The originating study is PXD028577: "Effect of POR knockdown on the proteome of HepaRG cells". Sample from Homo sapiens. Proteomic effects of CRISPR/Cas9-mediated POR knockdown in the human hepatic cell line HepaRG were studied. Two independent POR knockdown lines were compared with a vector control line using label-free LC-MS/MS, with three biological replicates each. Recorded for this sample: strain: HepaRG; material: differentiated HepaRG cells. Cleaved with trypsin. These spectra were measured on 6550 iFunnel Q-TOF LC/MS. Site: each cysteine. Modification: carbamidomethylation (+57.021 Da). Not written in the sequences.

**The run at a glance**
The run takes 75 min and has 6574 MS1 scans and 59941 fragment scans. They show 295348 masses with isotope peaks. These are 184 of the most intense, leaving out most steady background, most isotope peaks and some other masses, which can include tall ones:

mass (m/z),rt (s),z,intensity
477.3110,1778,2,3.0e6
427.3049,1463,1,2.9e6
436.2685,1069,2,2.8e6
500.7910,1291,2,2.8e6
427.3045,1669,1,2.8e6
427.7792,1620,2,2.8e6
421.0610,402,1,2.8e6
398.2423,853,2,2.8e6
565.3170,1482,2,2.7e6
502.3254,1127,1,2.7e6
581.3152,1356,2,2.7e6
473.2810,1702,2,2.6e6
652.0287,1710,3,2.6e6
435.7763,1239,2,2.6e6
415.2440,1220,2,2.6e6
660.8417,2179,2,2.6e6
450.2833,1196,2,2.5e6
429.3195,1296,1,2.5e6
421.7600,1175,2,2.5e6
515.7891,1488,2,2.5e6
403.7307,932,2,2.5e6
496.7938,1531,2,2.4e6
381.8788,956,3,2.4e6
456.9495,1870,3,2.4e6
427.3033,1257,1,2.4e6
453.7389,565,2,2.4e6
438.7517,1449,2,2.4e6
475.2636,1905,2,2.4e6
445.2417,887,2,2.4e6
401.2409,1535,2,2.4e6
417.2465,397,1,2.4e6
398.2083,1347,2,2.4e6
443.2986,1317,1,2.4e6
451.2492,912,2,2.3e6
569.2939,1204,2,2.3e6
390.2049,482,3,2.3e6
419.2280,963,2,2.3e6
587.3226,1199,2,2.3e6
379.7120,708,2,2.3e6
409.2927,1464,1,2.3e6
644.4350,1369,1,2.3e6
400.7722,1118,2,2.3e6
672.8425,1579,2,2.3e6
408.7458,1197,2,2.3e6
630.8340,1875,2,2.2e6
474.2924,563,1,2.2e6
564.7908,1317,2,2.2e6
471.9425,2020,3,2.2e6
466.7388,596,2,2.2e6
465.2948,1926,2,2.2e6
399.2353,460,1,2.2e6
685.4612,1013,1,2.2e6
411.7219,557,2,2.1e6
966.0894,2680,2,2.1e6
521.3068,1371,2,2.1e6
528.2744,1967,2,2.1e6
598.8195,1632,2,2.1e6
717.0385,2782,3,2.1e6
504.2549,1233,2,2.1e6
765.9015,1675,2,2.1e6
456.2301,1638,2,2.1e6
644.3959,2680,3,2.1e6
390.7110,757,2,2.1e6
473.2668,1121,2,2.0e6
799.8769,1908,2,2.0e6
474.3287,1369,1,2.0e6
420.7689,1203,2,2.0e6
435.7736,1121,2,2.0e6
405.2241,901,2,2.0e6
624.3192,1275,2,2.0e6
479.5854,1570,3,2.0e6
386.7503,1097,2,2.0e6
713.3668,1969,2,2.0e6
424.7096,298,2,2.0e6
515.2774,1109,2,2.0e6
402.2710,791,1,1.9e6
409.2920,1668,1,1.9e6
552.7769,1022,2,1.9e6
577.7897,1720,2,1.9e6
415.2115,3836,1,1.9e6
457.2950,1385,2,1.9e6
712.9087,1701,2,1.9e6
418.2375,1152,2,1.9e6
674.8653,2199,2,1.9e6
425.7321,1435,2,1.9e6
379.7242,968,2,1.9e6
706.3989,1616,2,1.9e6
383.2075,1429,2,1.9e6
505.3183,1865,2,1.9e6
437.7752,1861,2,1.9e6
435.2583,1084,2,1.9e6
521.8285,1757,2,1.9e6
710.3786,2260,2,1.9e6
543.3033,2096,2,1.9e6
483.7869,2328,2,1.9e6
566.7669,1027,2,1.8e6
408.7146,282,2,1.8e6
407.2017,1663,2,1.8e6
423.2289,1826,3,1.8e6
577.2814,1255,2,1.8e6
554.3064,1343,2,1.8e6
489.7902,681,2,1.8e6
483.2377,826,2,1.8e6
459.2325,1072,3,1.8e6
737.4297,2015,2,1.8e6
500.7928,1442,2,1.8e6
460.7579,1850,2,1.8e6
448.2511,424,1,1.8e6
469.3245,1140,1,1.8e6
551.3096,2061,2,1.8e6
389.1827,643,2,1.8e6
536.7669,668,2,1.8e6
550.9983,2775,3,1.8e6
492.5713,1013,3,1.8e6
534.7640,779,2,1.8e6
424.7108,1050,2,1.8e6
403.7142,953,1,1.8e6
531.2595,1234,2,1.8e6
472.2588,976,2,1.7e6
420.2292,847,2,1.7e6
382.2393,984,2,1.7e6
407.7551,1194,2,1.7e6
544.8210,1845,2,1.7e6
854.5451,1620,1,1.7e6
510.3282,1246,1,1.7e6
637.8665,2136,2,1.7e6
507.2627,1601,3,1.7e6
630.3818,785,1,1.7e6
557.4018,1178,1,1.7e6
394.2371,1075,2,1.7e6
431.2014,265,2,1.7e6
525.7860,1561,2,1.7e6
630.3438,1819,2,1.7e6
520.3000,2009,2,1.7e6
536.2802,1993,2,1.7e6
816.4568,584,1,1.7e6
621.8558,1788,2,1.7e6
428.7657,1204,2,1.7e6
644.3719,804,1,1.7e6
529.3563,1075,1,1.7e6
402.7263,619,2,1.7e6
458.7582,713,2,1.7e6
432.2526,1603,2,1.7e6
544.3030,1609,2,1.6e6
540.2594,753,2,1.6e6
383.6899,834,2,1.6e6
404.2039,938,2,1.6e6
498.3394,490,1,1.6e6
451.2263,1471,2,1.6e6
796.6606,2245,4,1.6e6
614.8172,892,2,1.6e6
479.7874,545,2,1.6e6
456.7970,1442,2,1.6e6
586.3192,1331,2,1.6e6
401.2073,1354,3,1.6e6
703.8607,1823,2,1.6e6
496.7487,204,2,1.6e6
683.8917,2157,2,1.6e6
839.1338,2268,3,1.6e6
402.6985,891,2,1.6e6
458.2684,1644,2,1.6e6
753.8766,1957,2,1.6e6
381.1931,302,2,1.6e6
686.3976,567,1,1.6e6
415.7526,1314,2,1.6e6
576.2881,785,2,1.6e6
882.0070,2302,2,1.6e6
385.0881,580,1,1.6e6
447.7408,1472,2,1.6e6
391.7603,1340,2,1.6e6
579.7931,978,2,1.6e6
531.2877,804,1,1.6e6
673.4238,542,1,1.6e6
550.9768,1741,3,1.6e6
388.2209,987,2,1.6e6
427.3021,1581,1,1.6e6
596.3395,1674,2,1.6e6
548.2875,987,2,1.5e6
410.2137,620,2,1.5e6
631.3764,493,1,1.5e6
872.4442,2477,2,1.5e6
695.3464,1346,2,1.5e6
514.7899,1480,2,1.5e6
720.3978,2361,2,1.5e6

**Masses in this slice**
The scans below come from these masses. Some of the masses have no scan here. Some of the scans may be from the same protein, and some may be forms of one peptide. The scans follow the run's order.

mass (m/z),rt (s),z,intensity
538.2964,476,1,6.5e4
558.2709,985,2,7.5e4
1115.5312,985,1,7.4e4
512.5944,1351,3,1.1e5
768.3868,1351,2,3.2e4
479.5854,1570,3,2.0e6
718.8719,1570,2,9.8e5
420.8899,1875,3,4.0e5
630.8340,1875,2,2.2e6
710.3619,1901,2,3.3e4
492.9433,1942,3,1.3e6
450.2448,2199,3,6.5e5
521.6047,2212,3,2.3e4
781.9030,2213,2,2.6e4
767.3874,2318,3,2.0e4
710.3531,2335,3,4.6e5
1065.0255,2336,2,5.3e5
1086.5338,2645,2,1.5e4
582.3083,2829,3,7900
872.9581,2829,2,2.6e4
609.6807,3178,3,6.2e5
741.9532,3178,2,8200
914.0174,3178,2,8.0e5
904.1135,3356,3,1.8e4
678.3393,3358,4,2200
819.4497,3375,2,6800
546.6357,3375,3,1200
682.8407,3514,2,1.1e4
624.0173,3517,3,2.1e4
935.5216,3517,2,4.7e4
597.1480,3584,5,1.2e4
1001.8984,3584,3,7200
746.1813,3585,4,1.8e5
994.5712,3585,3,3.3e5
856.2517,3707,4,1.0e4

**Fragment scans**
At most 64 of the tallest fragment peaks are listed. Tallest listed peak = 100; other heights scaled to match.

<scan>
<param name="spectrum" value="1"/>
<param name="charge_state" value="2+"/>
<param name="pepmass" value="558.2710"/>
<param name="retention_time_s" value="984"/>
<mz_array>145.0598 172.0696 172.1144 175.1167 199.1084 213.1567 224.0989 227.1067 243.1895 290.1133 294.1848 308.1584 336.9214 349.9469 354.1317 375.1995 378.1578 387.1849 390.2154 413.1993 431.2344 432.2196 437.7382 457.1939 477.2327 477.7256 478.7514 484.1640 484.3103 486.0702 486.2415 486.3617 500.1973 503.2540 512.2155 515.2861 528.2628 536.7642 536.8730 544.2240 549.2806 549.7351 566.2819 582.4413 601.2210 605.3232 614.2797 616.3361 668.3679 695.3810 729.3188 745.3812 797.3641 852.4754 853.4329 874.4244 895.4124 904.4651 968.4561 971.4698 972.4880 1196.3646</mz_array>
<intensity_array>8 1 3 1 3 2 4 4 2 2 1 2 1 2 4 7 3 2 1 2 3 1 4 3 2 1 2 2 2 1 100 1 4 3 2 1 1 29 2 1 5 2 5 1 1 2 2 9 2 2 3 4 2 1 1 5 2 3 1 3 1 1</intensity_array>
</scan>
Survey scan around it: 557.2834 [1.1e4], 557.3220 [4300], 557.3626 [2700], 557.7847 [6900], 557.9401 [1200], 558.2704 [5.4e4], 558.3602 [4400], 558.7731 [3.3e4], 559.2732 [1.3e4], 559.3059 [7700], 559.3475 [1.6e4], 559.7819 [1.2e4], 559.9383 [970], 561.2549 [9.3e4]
Sequence: [Carbamyl]-TPEELQAER
Certainty: high, 90%
Interpreted peaks:
175.12 y1
375.20 y3
503.25 y4
616.34 y5
745.38 y6
874.42 y7
971.47 y8
486.24 y8 2+
145.06 b1
500.20 b4
477.23 y8-H2O 2+
477.73 y8-NH3 2+
224.10 b2-H2O

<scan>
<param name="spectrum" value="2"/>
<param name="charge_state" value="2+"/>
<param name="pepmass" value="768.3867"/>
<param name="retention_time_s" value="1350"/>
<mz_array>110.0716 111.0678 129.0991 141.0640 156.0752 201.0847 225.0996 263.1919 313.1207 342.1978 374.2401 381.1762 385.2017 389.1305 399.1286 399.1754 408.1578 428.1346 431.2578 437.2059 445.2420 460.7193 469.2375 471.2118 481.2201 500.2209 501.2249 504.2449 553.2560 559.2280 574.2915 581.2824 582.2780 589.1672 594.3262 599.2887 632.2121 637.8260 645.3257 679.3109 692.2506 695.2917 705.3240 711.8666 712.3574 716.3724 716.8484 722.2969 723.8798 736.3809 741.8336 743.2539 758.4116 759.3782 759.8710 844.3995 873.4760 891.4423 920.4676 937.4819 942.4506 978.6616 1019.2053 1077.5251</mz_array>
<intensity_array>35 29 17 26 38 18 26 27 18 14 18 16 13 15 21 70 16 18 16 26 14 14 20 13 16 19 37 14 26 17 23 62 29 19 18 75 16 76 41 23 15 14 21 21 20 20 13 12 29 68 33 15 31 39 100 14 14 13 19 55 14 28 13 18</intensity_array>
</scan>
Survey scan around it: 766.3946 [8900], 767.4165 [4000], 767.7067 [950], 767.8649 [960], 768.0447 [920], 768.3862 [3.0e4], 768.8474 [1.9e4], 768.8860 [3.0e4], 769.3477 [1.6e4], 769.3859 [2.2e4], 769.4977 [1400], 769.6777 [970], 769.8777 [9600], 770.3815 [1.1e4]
Sequence: NFHTVPYM[Oxidation]VGINK
Certainty: very high, 99%
Interpreted peaks:
374.24 y3
431.26 y4
937.48 y8
469.24 y8 2+
637.83 y11 2+
399.18 b3
500.22 b4
599.29 b5
553.26 b9 2+
873.48 y8-CH4SO
581.28 b5-H2O
679.31 b6-NH3
736.38 parent-CH4SO 2+
759.38 parent-H2O 2+
759.87 parent-NH3 2+
408.16 int(PYM[Oxidation])
110.07 Imm-H

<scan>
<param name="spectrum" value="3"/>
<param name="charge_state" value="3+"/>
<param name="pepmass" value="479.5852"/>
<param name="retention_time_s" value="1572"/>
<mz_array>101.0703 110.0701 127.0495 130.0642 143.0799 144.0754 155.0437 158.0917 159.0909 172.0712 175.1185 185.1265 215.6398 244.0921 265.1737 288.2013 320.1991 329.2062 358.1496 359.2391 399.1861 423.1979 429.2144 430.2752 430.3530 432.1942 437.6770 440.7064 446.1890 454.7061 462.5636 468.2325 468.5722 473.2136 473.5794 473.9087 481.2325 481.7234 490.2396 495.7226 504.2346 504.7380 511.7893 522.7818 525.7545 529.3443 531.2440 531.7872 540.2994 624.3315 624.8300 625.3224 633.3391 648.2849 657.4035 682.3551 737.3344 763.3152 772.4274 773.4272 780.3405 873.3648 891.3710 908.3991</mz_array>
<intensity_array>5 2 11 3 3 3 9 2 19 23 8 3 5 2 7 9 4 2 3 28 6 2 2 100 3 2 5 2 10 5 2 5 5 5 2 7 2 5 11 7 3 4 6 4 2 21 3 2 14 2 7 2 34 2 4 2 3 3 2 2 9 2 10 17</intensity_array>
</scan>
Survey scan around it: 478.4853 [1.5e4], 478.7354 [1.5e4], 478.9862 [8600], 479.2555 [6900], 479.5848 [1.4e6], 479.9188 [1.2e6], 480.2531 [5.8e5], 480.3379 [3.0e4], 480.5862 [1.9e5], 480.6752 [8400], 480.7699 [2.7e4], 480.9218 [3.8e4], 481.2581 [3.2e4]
Sequence: GNWGHLDQVAALR
Certainty: very high, 99%
Interpreted peaks:
175.12 y1
288.20 y2
359.24 y3
430.28 y4
215.64 y4 2+
529.34 y5
265.17 y5 2+
657.40 y6
329.21 y6 2+
772.43 y7
511.79 y9 2+
540.30 y10 2+
633.34 y11 2+
172.07 b2
358.15 b3
780.34 b7
908.40 b8
454.71 b8 2+
504.23 b9 2+
158.09 y1-NH3
531.79 y10-NH3 2+
624.33 y11-H2O 2+
624.83 y11-NH3 2+
155.04 b2-NH3
648.28 b6-NH3
763.32 b7-NH3
891.37 b8-NH3
446.19 b8-NH3 2+
495.72 b9-NH3 2+
531.24 b10-NH3 2+
144.08 a2
473.58 parent-H2O 3+
473.91 parent-NH3 3+
143.08 int(AA)
185.13 int(AL)
244.09 int(DQ)
423.20 int(GHLD)
101.07 Imm-Q
110.07 Imm-H
159.09 Imm-W
504.74 b9 2+ iso1

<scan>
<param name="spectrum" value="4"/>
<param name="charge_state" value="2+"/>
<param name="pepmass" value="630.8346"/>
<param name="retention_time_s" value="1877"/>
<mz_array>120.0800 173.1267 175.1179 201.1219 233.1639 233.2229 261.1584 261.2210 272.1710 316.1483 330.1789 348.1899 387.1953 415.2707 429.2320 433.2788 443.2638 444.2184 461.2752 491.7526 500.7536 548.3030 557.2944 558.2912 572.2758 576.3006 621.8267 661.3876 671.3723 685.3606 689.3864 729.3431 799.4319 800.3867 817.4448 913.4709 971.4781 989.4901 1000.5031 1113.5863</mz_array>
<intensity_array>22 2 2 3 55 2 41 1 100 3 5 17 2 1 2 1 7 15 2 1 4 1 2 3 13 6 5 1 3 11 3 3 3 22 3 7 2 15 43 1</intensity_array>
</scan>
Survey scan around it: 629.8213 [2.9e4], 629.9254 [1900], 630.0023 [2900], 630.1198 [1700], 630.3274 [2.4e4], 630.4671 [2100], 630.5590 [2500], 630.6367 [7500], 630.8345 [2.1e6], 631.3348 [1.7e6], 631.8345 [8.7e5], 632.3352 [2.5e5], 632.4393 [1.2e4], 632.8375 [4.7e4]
Sequence: FLSLDLQGDPR
Certainty: very high, 99%
Interpreted peaks:
175.12 y1
272.17 y2
387.20 y3
444.22 y4
572.28 y5
685.36 y6
800.39 y7
913.47 y8
1000.50 y9
500.75 y9 2+
1113.59 y10
557.29 y10 2+
261.16 b2
348.19 b3
461.28 b4
576.30 b5
689.39 b6
817.44 b7
989.49 b9
491.75 y9-H2O 2+
330.18 b3-H2O
443.26 b4-H2O
558.29 b5-H2O
671.37 b6-H2O
799.43 b7-H2O
971.48 b9-H2O
233.16 a2
433.28 a4
548.30 a5
661.39 a6
621.83 parent-H2O 2+
173.13 int(LS-CO)
201.12 int(LS)
316.15 int(SLD)
429.23 int(LSLD)
120.08 Imm-F

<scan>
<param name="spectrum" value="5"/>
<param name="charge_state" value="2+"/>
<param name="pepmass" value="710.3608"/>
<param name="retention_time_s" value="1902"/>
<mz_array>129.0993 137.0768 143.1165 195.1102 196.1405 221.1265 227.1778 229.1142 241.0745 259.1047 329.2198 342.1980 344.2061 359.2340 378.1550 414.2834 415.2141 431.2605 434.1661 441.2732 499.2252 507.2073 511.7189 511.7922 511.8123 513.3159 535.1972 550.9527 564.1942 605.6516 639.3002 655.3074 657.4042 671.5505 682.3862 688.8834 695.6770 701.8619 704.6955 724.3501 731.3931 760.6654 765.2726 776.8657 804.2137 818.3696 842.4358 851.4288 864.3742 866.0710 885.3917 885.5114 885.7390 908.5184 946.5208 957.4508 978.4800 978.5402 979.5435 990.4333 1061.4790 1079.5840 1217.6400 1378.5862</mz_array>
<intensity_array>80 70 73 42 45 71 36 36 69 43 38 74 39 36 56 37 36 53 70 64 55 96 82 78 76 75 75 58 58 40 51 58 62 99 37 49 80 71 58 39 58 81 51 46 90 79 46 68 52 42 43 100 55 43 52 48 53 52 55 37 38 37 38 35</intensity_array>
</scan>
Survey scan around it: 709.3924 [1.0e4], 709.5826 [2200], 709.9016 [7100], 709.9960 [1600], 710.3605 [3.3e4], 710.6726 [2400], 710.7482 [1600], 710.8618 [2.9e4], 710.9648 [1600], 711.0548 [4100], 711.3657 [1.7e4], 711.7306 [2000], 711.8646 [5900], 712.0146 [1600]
Sequence: GN[Ammonia-loss]WGHLDQVAALR
Certainty: low, 40%
Interpreted peaks:
359.23 y3
657.40 y6
885.51 y8
511.79 y9 2+
1079.58 y10
535.20 b5
990.43 b9
1061.48 b10
507.21 a5

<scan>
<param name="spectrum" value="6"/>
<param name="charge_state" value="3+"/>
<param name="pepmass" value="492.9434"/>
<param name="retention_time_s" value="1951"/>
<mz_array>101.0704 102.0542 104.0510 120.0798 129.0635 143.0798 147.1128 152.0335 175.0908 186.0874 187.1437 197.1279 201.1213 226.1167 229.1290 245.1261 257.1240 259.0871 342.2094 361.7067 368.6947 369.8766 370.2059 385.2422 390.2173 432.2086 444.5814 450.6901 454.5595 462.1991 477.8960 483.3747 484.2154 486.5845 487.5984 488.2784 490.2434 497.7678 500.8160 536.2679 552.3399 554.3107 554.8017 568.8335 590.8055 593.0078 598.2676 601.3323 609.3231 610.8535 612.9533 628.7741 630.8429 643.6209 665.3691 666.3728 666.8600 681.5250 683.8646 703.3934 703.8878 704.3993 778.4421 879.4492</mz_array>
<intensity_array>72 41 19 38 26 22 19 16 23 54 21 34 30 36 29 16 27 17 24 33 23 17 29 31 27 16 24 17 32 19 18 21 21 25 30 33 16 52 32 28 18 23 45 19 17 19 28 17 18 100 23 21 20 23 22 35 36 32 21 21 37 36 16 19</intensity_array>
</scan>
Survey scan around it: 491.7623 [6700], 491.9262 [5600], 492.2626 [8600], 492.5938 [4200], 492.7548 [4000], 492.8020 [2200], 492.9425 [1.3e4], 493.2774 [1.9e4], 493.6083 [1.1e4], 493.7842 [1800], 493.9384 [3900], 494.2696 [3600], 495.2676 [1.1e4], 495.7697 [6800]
Sequence: AGQLLSELFTNRK
Certainty: moderate, 65%
Other contenders: AGQLISELFTNRK (very low, 30%)
The I/L forms fit the peaks equally well.
Interpreted peaks for the first candidate:
147.11 y1
665.37 y5
497.77 y8 2+
554.31 y9 2+
610.85 y10 2+
703.39 y12 2+
129.06 b2
257.12 b3
370.21 b4
666.37 y11-NH3 2+
101.07 a2
229.13 a3
102.05 Imm-E
120.08 Imm-F

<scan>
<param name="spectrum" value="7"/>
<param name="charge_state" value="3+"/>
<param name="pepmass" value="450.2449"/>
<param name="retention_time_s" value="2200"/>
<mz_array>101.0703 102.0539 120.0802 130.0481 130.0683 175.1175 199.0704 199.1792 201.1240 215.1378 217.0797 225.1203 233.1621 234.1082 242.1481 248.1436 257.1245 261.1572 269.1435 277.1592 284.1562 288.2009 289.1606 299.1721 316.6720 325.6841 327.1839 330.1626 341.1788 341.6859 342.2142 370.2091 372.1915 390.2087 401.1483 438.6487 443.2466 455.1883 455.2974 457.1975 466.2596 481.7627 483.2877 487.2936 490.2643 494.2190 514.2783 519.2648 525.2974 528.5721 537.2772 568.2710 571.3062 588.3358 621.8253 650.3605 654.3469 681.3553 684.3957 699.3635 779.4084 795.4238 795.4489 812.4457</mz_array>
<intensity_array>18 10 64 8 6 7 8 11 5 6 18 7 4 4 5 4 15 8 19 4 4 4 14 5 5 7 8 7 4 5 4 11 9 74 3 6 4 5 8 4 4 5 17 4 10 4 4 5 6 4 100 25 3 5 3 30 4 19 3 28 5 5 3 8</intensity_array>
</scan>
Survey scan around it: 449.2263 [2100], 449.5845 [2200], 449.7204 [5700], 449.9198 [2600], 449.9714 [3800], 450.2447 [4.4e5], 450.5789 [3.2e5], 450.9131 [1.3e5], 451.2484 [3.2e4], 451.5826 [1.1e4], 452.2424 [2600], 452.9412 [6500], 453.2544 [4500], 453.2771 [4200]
Sequence: AGQLLSELFTNR
Certainty: moderate, 65%
Other contenders: AGQLISELFTNR (very low, 30%)
The I/L forms fit the peaks equally well.
Interpreted peaks for the first candidate:
175.12 y1
289.16 y2
390.21 y3
537.28 y4
269.14 y4 2+
650.36 y5
325.68 y5 2+
779.41 y6
490.26 y8 2+
257.12 b3
370.21 b4
483.29 b5
699.36 b7
812.45 b8
519.26 y4-H2O
466.26 b5-NH3
681.36 b7-H2O
795.42 b8-NH3
101.07 a2
342.21 a4
455.30 a5
199.07 int(SE-H2O)
201.12 int(LS)
217.08 int(SE)
233.16 int(LF-CO)
242.15 int(QL)
261.16 int(LF)
299.17 int(GQL)
330.16 int(LSE)
443.25 int(LLSE)
102.05 Imm-E
120.08 Imm-F

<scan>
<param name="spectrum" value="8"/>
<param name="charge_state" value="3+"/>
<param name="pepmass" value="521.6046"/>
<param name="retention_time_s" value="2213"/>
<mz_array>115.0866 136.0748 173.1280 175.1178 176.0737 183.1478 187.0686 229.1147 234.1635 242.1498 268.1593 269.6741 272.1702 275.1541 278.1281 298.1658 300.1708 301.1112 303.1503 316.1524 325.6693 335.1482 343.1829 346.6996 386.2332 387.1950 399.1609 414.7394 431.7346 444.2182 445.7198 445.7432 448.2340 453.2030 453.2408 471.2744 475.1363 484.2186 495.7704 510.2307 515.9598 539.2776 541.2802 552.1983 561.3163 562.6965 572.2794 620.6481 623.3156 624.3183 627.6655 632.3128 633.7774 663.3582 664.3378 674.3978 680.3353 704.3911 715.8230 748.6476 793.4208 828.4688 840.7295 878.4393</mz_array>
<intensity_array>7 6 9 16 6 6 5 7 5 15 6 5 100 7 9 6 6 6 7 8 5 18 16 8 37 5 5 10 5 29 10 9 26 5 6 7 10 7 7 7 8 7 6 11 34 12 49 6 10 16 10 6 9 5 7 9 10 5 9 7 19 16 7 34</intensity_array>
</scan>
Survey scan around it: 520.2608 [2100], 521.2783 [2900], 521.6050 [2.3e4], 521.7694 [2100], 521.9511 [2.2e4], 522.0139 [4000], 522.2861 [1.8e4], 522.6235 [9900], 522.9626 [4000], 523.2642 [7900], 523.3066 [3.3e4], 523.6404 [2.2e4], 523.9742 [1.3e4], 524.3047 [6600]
Against scan 4, this peptide measures about 302.14 Da heavier. Recurring here: that scan's y1, y2, y3, y4 and y5. Moved by the same mass: scan 4's b5 to 878.44 (b7 here).
Sequence: [Carbamyl]-MKFLSLDLQGDPR
Certainty: low, 60%
Other contenders: MK[Carbamyl]FLSLDLQGDPR (very low, 25%)
The fragments leave the site open.
Interpreted peaks for the first candidate:
175.12 y1
272.17 y2
387.20 y3
444.22 y4
572.28 y5
343.18 y6 2+
303.15 b2
325.67 b5 2+
878.44 b7
278.13 y5-NH3 2+
448.23 y8-H2O 2+
632.31 b5-H2O
275.15 a2
301.11 int(QGD)

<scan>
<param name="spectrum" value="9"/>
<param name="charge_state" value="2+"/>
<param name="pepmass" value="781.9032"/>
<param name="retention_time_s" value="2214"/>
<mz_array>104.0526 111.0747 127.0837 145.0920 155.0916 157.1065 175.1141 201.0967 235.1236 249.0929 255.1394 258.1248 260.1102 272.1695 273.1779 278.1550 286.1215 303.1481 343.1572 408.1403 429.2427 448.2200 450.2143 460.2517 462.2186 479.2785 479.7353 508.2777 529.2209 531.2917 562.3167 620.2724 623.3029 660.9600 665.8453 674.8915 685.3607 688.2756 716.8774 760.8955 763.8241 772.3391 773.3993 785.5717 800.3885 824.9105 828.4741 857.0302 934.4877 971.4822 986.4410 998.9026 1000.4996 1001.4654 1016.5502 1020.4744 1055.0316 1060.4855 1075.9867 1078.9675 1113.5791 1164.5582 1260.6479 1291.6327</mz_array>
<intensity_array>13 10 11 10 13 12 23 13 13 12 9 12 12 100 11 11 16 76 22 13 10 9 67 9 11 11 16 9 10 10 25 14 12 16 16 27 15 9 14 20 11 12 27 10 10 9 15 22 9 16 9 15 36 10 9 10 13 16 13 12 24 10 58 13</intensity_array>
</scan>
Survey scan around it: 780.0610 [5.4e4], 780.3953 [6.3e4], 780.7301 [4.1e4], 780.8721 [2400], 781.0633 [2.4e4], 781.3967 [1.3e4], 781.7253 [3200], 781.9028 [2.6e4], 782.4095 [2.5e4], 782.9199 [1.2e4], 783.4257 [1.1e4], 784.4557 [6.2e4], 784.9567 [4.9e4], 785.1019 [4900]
Relative to scan 4, the neutral mass is about 302.14 Da heavier. The peaks in common include that scan's y2, y6, y7, y9 and y10. Moved by the same mass: scan 4's b9 to 1291.63 (b11 here).
Sequence: [Carbamyl]-MKFLSLDLQGDPR
Certainty: moderate, 75%
Other contenders: MK[Carbamyl]FLSLDLQGDPR (very low, 10%)
The fragments leave the site open.
Interpreted peaks for the first candidate:
272.17 y2
685.36 y6
800.39 y7
1000.50 y9
1113.58 y10
1260.65 y11
303.15 b2
450.21 b3
1291.63 b11
157.11 y1-H2O
255.14 y2-NH3
286.12 b2-NH3
773.40 parent-NH3 2+
104.05 Imm-M

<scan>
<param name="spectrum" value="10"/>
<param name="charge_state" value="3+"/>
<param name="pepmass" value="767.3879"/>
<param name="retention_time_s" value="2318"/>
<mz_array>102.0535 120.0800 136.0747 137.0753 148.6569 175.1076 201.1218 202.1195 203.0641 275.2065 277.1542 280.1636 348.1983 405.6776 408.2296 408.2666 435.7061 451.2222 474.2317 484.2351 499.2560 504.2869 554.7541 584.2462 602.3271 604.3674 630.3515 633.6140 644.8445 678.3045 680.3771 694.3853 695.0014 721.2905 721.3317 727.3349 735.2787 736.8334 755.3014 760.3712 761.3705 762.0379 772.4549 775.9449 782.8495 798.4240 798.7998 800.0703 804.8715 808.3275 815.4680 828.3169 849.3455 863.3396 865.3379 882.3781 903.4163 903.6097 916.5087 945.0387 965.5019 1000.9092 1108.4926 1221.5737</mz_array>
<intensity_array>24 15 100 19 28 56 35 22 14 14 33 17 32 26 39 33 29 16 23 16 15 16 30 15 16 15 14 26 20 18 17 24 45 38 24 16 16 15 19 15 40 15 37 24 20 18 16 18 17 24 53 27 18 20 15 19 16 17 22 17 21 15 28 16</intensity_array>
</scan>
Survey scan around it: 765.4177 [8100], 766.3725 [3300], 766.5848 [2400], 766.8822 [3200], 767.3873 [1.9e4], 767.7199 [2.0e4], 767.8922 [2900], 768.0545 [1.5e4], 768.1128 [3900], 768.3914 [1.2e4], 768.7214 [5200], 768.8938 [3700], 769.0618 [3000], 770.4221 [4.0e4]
Sequence: not identified

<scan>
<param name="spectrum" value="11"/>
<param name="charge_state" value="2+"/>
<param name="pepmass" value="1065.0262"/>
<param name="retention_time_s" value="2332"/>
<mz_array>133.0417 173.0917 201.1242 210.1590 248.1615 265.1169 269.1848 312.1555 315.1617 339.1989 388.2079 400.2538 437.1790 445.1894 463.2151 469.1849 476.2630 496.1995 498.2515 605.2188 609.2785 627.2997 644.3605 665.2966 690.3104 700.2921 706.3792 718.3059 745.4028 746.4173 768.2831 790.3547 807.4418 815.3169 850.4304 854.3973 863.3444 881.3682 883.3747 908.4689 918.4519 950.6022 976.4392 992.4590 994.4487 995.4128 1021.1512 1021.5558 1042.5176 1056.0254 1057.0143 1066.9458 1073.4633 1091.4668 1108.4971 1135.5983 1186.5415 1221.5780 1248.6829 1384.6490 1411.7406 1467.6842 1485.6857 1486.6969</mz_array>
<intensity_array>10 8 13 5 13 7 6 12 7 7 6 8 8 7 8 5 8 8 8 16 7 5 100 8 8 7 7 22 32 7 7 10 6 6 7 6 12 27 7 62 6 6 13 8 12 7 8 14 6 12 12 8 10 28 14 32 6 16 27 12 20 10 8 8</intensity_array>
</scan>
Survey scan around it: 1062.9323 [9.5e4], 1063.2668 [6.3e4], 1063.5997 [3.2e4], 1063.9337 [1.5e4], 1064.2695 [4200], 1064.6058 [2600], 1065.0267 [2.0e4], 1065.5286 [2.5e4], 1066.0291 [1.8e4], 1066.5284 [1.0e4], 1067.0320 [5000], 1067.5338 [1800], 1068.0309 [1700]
Sequence: LSEDCLYLNIYTPADLTK
Certainty: very high, 99%
Interpreted peaks:
248.16 y2
476.26 y4
644.36 y6
745.40 y7
908.47 y8
1021.56 y9
1135.60 y10
1248.68 y11
1411.74 y12
706.38 y12 2+
201.12 b2
445.19 b4
605.22 b5
718.31 b6
881.37 b7
994.45 b8
1108.50 b9
1221.58 b10
1384.65 b11
1485.69 b12
312.16 b3-H2O
700.29 b6-H2O
976.44 b8-H2O
1091.47 b9-NH3
1467.68 b12-H2O
690.31 a6
1056.03 parent-H2O 2+
265.12 int(YT)
498.25 int(PADLT)
133.04 Imm-C(cam)
1486.70 b12 iso1

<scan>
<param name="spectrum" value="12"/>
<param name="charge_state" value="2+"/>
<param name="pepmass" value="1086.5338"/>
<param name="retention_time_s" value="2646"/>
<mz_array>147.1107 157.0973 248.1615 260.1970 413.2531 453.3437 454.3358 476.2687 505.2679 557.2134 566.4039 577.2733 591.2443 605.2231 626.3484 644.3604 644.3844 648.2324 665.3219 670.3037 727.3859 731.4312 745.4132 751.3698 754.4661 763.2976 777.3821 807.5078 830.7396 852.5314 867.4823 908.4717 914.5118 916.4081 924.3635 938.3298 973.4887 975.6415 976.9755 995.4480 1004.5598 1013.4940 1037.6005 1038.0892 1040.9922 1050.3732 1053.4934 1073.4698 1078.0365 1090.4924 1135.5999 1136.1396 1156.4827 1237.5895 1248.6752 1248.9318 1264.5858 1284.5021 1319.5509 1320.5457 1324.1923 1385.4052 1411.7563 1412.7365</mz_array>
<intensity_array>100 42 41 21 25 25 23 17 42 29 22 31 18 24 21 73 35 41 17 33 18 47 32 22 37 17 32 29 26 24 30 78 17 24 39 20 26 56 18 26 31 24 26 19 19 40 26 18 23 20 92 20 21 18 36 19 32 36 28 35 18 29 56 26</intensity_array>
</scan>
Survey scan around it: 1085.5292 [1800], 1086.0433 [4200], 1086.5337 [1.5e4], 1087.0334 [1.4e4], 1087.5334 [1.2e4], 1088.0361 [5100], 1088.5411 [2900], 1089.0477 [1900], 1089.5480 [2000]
Relative to scan 11, the neutral mass is about 43.02 Da heavier. Shared peaks include that scan's y2, y4, y6, y7, y8, y10, y11 and y12. Moved by the same mass: that scan's b5 to 648.23, b7 to 924.36, b10 to 1264.59.
Sequence: [Carbamyl]-LSEDCLYLNIYTPADLTK
Certainty: moderate, 80%
Interpreted peaks:
147.11 y1
248.16 y2
476.27 y4
644.36 y6
745.41 y7
908.47 y8
1135.60 y10
1248.68 y11
1411.76 y12
157.10 b1
648.23 b5
924.36 b7
1264.59 b10
626.35 y6-H2O
727.39 y7-H2O
1078.04 parent-NH3 2+

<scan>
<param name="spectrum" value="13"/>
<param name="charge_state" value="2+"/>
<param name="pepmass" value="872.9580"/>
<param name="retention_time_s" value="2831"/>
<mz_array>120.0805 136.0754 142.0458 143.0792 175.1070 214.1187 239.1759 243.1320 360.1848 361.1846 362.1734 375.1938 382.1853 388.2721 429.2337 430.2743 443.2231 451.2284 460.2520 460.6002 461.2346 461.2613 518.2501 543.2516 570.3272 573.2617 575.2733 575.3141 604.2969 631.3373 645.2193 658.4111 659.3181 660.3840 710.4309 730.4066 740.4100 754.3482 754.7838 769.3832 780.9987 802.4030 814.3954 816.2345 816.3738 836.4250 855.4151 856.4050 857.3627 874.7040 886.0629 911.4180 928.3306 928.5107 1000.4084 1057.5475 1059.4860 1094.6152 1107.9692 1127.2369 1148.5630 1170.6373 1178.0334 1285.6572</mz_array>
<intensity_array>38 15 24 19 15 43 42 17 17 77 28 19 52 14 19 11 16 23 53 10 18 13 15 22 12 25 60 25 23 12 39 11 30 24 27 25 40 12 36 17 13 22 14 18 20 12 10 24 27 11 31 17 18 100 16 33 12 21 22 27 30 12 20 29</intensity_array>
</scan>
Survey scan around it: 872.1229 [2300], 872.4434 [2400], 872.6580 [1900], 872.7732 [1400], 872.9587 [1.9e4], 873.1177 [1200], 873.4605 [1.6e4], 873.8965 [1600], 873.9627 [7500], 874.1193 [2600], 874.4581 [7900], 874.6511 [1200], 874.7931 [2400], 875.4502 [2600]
Sequence: [Carbamyl]-AVFVDLEPTVIDEVR
Certainty: high, 90%
Interpreted peaks:
518.25 y4
631.34 y5
730.41 y6
928.51 y8
1057.55 y9
1170.64 y10
1285.66 y11
214.12 b2
361.18 b3
460.25 b4
575.27 b5
429.23 int(TVID)
461.23 int(VFVD)
120.08 Imm-F

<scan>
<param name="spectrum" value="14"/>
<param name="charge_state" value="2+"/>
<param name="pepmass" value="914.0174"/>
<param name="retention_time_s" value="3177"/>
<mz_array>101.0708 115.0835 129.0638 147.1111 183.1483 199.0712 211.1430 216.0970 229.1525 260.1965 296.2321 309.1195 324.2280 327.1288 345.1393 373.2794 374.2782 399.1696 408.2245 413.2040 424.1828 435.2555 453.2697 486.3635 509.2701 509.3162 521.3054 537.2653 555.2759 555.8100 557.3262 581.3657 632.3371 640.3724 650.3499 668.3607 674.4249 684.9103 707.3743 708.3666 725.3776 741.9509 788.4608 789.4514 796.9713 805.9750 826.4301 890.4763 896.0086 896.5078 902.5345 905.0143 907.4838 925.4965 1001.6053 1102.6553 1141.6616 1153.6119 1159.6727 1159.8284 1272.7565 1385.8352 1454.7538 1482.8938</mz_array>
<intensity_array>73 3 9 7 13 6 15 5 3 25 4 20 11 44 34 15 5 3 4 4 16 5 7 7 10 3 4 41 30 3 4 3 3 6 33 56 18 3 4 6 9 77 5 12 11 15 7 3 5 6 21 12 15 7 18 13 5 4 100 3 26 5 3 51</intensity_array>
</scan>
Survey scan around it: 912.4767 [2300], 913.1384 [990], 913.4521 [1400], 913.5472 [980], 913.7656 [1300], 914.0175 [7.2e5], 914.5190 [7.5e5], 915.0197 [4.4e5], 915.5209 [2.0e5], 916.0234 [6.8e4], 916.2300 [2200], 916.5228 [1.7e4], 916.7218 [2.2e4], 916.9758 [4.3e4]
Sequence: ESQPLLGTVIDGMLLLK
Certainty: very high, 99%
Interpreted peaks:
147.11 y1
260.20 y2
373.28 y3
486.36 y4
674.42 y6
789.45 y7
902.53 y8
1001.61 y9
1102.66 y10
1159.67 y11
1272.76 y12
1385.84 y13
1482.89 y14
741.95 y14 2+
805.98 y15 2+
345.14 b3
555.28 b5
668.36 b6
725.38 b7
826.43 b8
925.50 b9
1153.61 b11
1454.75 b14
1141.66 y11-H2O
684.91 y13-NH3 2+
796.97 y15-H2O 2+
199.07 b2-H2O
327.13 b3-H2O
424.18 b4-H2O
537.27 b5-H2O
650.35 b6-H2O
707.37 b7-H2O
907.48 b9-H2O
905.01 parent-H2O 2+
183.15 int(PL-CO)
211.14 int(PL)
216.10 int(SQ)
324.23 int(PLL)
581.37 int(PLLGTV)
101.07 Imm-Q

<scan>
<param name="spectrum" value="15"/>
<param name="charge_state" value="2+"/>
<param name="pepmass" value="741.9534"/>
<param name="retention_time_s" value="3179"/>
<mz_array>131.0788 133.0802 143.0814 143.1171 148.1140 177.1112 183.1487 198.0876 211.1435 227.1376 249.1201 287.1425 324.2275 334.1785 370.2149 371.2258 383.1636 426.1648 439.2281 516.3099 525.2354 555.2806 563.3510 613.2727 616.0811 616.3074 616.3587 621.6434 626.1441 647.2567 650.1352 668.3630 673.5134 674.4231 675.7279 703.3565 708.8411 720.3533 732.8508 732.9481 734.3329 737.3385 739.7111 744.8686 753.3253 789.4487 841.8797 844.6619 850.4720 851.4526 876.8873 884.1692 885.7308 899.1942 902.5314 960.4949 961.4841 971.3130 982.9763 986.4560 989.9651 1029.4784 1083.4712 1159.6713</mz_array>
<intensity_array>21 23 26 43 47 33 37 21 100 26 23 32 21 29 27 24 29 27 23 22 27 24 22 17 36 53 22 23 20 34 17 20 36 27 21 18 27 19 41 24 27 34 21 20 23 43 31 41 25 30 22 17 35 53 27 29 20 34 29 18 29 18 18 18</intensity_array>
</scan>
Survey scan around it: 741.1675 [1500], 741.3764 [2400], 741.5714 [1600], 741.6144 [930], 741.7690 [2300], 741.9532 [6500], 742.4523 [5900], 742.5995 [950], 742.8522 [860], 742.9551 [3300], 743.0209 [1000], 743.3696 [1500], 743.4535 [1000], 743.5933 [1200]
Against scan 14, this peptide measures about 344.13 Da lighter. The two peak together, so the shorter may have broken off the longer in the ion source. Recurring here: that scan's y6, y7, y8 and y11. Moved by the same mass: that scan's b5 to 211.14 (b2 here), b6 to 324.23 (b3 here).
Sequence: PLLGTVIDGMLLLK
Certainty: moderate, 65%
Interpreted peaks:
674.42 y6
789.45 y7
902.53 y8
1159.67 y11
211.14 b2
324.23 b3
563.35 b6-H2O
183.15 a2
732.95 parent-H2O 2+

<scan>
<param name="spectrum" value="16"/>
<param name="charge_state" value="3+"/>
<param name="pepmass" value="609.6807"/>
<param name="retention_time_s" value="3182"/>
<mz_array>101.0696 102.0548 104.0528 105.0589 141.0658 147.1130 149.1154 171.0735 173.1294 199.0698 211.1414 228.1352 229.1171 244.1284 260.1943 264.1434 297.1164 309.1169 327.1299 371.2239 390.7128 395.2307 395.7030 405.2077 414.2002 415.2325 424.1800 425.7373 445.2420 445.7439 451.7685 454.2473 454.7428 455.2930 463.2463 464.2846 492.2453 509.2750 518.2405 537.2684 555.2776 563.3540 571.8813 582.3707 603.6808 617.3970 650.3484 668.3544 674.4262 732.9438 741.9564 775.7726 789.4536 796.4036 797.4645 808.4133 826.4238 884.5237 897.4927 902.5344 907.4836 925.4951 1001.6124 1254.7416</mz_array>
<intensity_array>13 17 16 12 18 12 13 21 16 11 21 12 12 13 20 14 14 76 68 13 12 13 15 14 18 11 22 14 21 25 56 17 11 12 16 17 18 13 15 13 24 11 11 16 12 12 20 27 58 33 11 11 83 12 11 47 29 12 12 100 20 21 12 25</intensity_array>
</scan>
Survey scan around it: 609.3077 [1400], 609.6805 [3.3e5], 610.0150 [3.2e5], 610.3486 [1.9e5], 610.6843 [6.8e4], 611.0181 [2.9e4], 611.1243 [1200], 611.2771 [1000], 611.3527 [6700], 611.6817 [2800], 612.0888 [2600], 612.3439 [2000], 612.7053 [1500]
The same neutral mass as scan 14, at another charge and at about the same time. The peaks in common include scan 14's b9, y1, y2, y6, y7, y8, y9 and y14 2+.
Sequence: ESQPLLGTVIDGMLLLK
Certainty: very high, 99%
Interpreted peaks:
147.11 y1
260.19 y2
617.40 y5
674.43 y6
789.45 y7
395.23 y7 2+
902.53 y8
451.77 y8 2+
1001.61 y9
741.96 y14 2+
555.28 b5
668.35 b6
826.42 b8
925.50 b9
884.52 y8-H2O
1254.74 y12-H2O
732.94 y14-H2O 2+
797.46 y15-NH3 2+
199.07 b2-H2O
327.13 b3-H2O
424.18 b4-H2O
537.27 b5-H2O
650.35 b6-H2O
808.41 b8-H2O
907.48 b9-H2O
102.05 a1
603.68 parent-H2O 3+
211.14 int(PL)
229.12 int(ID)
101.07 Imm-Q
104.05 Imm-M

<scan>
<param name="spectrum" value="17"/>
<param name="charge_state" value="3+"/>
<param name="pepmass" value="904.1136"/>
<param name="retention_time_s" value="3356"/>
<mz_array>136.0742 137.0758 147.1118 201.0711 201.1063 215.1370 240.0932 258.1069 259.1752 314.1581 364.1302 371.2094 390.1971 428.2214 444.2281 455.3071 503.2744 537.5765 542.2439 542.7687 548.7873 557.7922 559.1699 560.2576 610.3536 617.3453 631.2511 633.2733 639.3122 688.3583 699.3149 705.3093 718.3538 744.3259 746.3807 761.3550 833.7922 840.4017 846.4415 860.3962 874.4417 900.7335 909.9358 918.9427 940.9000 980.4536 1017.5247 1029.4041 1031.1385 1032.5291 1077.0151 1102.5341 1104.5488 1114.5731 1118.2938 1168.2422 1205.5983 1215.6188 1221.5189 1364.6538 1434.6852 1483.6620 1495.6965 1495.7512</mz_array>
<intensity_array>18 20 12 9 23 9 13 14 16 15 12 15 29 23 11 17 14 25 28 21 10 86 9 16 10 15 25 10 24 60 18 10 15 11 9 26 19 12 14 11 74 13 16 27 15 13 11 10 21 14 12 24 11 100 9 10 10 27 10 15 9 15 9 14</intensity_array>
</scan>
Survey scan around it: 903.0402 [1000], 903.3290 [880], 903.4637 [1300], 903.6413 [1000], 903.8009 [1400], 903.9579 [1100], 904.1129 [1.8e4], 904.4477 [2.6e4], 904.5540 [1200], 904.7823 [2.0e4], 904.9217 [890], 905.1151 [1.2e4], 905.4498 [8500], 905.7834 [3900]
Sequence: QEFGWLIPMLMSYPLSEGQLDQK
Certainty: very high, 99%
Interpreted peaks:
147.11 y1
390.20 y3
503.27 y4
688.36 y6
1017.52 y9
1114.57 y10
557.79 y10 2+
639.31 y11 2+
1364.65 y12
1495.70 y13
918.94 y16 2+
258.11 b2
761.36 b6
874.44 b7
1102.53 b9
1215.62 b10
548.79 y10-H2O 2+
909.94 y16-H2O 2+
240.09 b2-H2O
631.25 b5-NH3
744.33 b6-NH3
846.44 a7
560.26 int(PMLMS)
136.07 Imm-Y

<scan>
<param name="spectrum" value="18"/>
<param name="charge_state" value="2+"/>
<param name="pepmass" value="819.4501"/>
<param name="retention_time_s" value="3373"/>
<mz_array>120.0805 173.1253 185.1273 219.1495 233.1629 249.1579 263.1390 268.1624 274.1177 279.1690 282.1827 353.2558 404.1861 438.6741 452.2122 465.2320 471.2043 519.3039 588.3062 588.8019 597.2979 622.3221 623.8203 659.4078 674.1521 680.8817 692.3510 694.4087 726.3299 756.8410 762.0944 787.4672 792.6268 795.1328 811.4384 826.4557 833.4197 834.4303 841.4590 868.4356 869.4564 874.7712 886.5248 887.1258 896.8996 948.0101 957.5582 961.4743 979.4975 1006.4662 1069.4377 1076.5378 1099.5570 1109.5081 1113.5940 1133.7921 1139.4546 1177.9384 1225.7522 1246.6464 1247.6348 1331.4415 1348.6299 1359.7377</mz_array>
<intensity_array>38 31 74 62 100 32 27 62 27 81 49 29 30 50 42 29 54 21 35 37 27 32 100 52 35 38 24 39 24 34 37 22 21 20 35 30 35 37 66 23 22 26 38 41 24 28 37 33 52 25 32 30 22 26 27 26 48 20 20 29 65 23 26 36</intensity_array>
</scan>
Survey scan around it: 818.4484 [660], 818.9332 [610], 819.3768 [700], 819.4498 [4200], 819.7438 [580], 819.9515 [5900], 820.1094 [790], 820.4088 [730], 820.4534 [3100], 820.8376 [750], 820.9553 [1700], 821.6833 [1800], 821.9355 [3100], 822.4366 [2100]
Sequence: FVSLEGFAQPVAIFL
Certainty: high, 85%
Interpreted peaks:
279.17 y2
659.41 y6
787.47 y7
979.50 b9
1076.54 b10
1246.65 b12
1359.74 b13
833.42 b8-H2O
961.47 b9-H2O
219.15 a2
120.08 Imm-F
834.43 b8-H2O iso1

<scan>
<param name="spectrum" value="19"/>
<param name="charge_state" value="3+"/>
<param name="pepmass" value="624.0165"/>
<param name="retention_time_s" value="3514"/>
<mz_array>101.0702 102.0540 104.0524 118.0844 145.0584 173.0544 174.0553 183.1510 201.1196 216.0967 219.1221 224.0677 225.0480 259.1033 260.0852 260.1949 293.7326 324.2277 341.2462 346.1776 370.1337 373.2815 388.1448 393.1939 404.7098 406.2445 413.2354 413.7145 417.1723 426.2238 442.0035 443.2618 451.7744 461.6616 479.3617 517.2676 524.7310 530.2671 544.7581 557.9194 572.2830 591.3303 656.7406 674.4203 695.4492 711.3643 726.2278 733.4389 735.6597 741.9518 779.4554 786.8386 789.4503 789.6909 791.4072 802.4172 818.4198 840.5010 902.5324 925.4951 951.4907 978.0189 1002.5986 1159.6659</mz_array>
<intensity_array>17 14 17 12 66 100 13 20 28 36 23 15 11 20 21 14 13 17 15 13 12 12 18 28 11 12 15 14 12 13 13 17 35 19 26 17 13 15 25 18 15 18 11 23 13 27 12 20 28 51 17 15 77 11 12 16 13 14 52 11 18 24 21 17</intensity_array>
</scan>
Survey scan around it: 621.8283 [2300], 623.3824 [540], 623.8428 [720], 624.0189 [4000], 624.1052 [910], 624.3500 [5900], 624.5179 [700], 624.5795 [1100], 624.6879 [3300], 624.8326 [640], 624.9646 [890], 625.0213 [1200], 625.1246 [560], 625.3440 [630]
Against scan 16, this peptide measures about 43.01 Da heavier. Recurring here: scan 16's y2, y6, y7, y8, y8 2+ and y14 2+. Moved by the same mass: scan 16's b6 to 711.36.
Sequence: [Carbamyl]-ESQPLLGTVIDGMLLLK
Certainty: high, 90%
Interpreted peaks:
260.19 y2
373.28 y3
674.42 y6
789.45 y7
902.53 y8
451.77 y8 2+
1159.67 y11
741.95 y14 2+
173.05 b1
260.09 b2
388.14 b3
711.36 b6
443.26 y8-NH3 2+
733.44 y14-NH3 2+
840.50 y16-H2O 2+
370.13 b3-H2O
145.06 a1
216.10 int(SQ)
324.23 int(PLL)
101.07 Imm-Q
102.05 Imm-E
104.05 Imm-M

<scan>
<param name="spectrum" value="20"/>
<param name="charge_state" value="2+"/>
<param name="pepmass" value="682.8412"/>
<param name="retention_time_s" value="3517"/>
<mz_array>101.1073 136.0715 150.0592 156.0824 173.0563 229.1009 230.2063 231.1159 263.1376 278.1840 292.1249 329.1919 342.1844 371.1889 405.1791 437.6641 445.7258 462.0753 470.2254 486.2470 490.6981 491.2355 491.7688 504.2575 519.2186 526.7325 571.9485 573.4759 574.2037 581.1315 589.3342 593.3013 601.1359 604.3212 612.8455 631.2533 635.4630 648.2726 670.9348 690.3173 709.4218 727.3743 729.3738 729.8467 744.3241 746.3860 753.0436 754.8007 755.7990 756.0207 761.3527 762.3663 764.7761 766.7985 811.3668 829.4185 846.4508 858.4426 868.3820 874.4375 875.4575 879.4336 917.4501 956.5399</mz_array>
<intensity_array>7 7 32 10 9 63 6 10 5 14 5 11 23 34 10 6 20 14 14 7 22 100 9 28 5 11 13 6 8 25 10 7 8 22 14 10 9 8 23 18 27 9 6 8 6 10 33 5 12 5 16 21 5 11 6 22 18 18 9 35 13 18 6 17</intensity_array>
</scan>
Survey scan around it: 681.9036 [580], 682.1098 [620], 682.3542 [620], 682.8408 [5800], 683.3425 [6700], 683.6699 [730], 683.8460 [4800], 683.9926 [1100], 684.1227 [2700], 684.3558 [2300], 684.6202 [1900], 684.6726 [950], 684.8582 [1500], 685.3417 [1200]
Sequence: QEFGWLIPMLM
Certainty: very high, 99%
Interpreted peaks:
150.06 y1
263.14 y2
491.24 y4
604.32 y5
405.18 b3
648.27 b5
761.35 b6
874.44 b7
631.25 b5-NH3
744.32 b6-NH3
846.45 a7
342.18 int(IPM)
504.26 int(FGWL)

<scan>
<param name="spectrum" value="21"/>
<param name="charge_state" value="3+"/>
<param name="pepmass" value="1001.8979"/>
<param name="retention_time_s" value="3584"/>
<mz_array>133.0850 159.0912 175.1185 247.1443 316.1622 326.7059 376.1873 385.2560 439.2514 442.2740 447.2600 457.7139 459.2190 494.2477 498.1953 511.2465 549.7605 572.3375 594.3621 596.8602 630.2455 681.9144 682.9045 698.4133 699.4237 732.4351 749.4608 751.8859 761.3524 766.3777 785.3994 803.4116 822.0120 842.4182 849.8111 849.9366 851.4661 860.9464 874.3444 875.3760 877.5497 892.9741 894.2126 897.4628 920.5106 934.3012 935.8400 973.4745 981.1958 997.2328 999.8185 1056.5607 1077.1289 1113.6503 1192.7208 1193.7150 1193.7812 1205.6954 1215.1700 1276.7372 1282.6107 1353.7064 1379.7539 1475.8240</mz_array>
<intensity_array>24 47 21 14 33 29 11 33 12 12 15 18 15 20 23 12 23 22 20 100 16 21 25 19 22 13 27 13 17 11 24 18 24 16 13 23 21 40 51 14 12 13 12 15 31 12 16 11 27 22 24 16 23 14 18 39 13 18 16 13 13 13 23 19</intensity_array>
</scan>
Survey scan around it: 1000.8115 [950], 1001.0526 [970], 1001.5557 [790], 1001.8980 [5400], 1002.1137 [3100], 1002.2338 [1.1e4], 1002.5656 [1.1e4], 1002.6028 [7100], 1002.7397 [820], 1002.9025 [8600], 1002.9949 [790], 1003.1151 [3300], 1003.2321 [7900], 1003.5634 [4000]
Sequence: FVSLEGFAQPVAIFLGIPFAKPPLGPLR plus a sodium ion in place of a proton (+21.982 Da), site not determined
Certainty: low, 40%
Interpreted peaks:
175.12 y1
385.26 y3
442.27 y4
326.71 y6 2+
749.46 y7
877.55 y8
1192.72 y11
596.86 y11 2+
681.91 y13 2+
247.14 b2
447.26 b4
732.44 y7-NH3
316.16 b3-H2O

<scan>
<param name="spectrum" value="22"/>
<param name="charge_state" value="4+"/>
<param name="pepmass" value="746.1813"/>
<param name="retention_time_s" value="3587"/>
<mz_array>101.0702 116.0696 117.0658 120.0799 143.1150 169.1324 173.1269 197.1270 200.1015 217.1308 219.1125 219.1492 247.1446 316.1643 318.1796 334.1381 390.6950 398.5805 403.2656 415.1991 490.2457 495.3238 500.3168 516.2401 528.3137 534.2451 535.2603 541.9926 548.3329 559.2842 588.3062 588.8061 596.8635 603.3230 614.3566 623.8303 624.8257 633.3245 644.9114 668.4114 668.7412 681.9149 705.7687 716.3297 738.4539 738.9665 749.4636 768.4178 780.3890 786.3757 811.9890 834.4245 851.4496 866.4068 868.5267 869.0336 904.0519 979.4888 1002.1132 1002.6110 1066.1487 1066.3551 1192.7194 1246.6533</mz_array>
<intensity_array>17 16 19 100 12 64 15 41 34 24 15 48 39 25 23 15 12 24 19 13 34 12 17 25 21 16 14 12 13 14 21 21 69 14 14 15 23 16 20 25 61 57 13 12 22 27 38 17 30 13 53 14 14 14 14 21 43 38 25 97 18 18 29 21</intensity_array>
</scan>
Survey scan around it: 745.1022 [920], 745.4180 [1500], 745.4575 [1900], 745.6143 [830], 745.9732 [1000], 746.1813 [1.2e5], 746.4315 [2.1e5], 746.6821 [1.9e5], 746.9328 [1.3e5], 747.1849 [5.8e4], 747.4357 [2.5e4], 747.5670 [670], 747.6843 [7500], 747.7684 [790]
Sequence: FVSLEGFAQPVAIFLGIPFAKPPLGPLR
Certainty: high, 90%
Interpreted peaks:
749.46 y7
548.33 y10 2+
1192.72 y11
596.86 y11 2+
681.91 y13 2+
738.45 y14 2+
811.99 y15 2+
868.53 y16 2+
904.05 y17 2+
1002.11 y19 2+
668.41 y19 3+
1066.15 y20 2+
247.14 b2
633.32 b6
780.39 b7
979.49 b9
1246.65 b12
316.16 b3-H2O
219.15 a2
169.13 int(PV-CO)
197.13 int(PV)
200.10 int(AQ)
219.11 int(FA)
318.18 int(FLG)
334.14 int(EGF)
528.31 int(PVAIF)
101.07 Imm-Q
120.08 Imm-F
869.03 y16 2+ iso1

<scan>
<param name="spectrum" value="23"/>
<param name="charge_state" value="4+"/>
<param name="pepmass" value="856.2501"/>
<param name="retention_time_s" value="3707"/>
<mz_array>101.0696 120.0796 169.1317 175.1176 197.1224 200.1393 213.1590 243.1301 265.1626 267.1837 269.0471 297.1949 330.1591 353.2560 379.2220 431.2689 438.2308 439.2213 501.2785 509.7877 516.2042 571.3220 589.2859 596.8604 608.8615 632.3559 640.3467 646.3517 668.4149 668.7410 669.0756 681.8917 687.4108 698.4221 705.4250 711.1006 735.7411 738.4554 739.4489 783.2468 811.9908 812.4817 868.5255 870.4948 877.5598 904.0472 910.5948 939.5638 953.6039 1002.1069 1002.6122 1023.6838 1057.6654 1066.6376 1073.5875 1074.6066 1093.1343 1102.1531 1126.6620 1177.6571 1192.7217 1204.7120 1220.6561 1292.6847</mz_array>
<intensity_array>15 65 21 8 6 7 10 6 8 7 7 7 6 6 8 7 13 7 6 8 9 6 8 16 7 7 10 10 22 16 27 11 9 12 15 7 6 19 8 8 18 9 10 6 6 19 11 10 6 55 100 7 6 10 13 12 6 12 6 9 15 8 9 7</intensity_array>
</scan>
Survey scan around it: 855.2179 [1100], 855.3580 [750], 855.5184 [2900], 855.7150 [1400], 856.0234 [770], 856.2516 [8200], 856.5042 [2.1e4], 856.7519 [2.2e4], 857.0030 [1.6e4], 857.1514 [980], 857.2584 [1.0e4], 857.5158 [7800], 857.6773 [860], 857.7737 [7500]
Sequence: VLGK[Carbamyl]FVSLEGFAQPVAIFLGIPFAKPPLGPLR
Certainty: very low, 25%
Other contenders: [Carbamyl]-VLGKFVSLEGFAQPVAIFLGIPFAKPPLGPLR (very low, 10%)
The fragments leave the site open.
Interpreted peaks for the first candidate:
175.12 y1
877.56 y8
1192.72 y11
596.86 y11 2+
738.46 y14 2+
811.99 y15 2+
868.53 y16 2+
904.05 y17 2+
1002.11 y19 2+
668.41 y19 3+
711.10 y20 3+
213.16 b2
687.41 b6
1073.59 b10
1220.66 b11
646.35 b12 2+
1093.13 y21-NH3 2+
571.32 b5-NH3
379.22 b7-NH3 2+
870.49 b8-NH3
200.14 int(AK)
101.07 Imm-Q
120.08 Imm-F
1002.61 y19 2+ iso1

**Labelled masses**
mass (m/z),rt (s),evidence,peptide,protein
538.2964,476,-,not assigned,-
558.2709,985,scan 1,[Carbamyl]-TPEELQAER,CES1
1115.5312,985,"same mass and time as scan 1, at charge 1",[Carbamyl]-TPEELQAER,CES1
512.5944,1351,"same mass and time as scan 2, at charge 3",NFHTVPYM[Oxidation]VGINK,CES1
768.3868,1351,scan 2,NFHTVPYM[Oxidation]VGINK,CES1
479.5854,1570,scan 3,GNWGHLDQVAALR,CES1
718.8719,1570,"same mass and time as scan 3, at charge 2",GNWGHLDQVAALR,CES1
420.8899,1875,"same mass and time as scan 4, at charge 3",FLSLDLQGDPR,CES1
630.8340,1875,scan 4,FLSLDLQGDPR,CES1
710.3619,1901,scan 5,GN[Ammonia-loss]WGHLDQVAALR (only a guess),"CES1, if the peptide is right"
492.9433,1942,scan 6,AGQLLSELFTNRK (I or L uncertain),CES1 (or a close relative)
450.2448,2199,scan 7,AGQLLSELFTNR (I or L uncertain),CES1 (or a close relative)
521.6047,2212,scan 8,[Carbamyl]-MKFLSLDLQGDPR (site uncertain),CES1
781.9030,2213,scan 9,[Carbamyl]-MKFLSLDLQGDPR (site uncertain),CES1
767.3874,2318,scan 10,not assigned,-
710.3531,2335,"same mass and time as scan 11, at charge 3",LSEDCLYLNIYTPADLTK,CES1 (or a close relative)
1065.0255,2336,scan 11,LSEDCLYLNIYTPADLTK,CES1 (or a close relative)
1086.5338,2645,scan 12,[Carbamyl]-LSEDCLYLNIYTPADLTK (uncertain),"CES1 (or a close relative), if the peptide is right"
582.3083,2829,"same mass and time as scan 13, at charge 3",[Carbamyl]-AVFVDLEPTVIDEVR,TUBA1B (or a close relative)
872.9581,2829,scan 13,[Carbamyl]-AVFVDLEPTVIDEVR,TUBA1B (or a close relative)
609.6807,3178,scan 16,ESQPLLGTVIDGMLLLK,CES1
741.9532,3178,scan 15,PLLGTVIDGMLLLK (uncertain),"CES1, if the peptide is right"
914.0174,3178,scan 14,ESQPLLGTVIDGMLLLK,CES1
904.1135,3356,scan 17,QEFGWLIPMLMSYPLSEGQLDQK,a variant or close relative of CES1
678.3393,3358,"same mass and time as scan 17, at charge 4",QEFGWLIPMLMSYPLSEGQLDQK,a variant or close relative of CES1
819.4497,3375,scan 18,FVSLEGFAQPVAIFL,CES1
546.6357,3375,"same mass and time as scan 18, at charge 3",FVSLEGFAQPVAIFL,CES1
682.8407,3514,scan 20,QEFGWLIPMLM,a variant or close relative of CES1
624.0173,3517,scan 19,[Carbamyl]-ESQPLLGTVIDGMLLLK,CES1
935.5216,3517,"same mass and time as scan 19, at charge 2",[Carbamyl]-ESQPLLGTVIDGMLLLK,CES1
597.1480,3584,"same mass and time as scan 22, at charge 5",FVSLEGFAQPVAIFLGIPFAKPPLGPLR,CES1
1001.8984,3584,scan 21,FVSLEGFAQPVAIFLGIPFAKPPLGPLR + a sodium ion in place of a proton (+21.982 Da) (site open) (only a guess),"CES1, if the peptide is right"
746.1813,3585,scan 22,FVSLEGFAQPVAIFLGIPFAKPPLGPLR,CES1
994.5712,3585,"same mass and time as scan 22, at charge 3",FVSLEGFAQPVAIFLGIPFAKPPLGPLR,CES1
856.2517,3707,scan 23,VLGK[Carbamyl]FVSLEGFAQPVAIFLGIPFAKPPLGPLR (only a guess),"CES1, if the peptide is right"

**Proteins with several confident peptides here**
- Scans 1, 2, 3, 4, 6, 7, 8, 9, 11, 14, 16, 17, 18, 19, 20 and 22: 13 peptides of Liver carboxylesterase 1 (CES1, P23141) or of its close relatives. Scans 5, 12, 15, 21 and 23 may belong here too.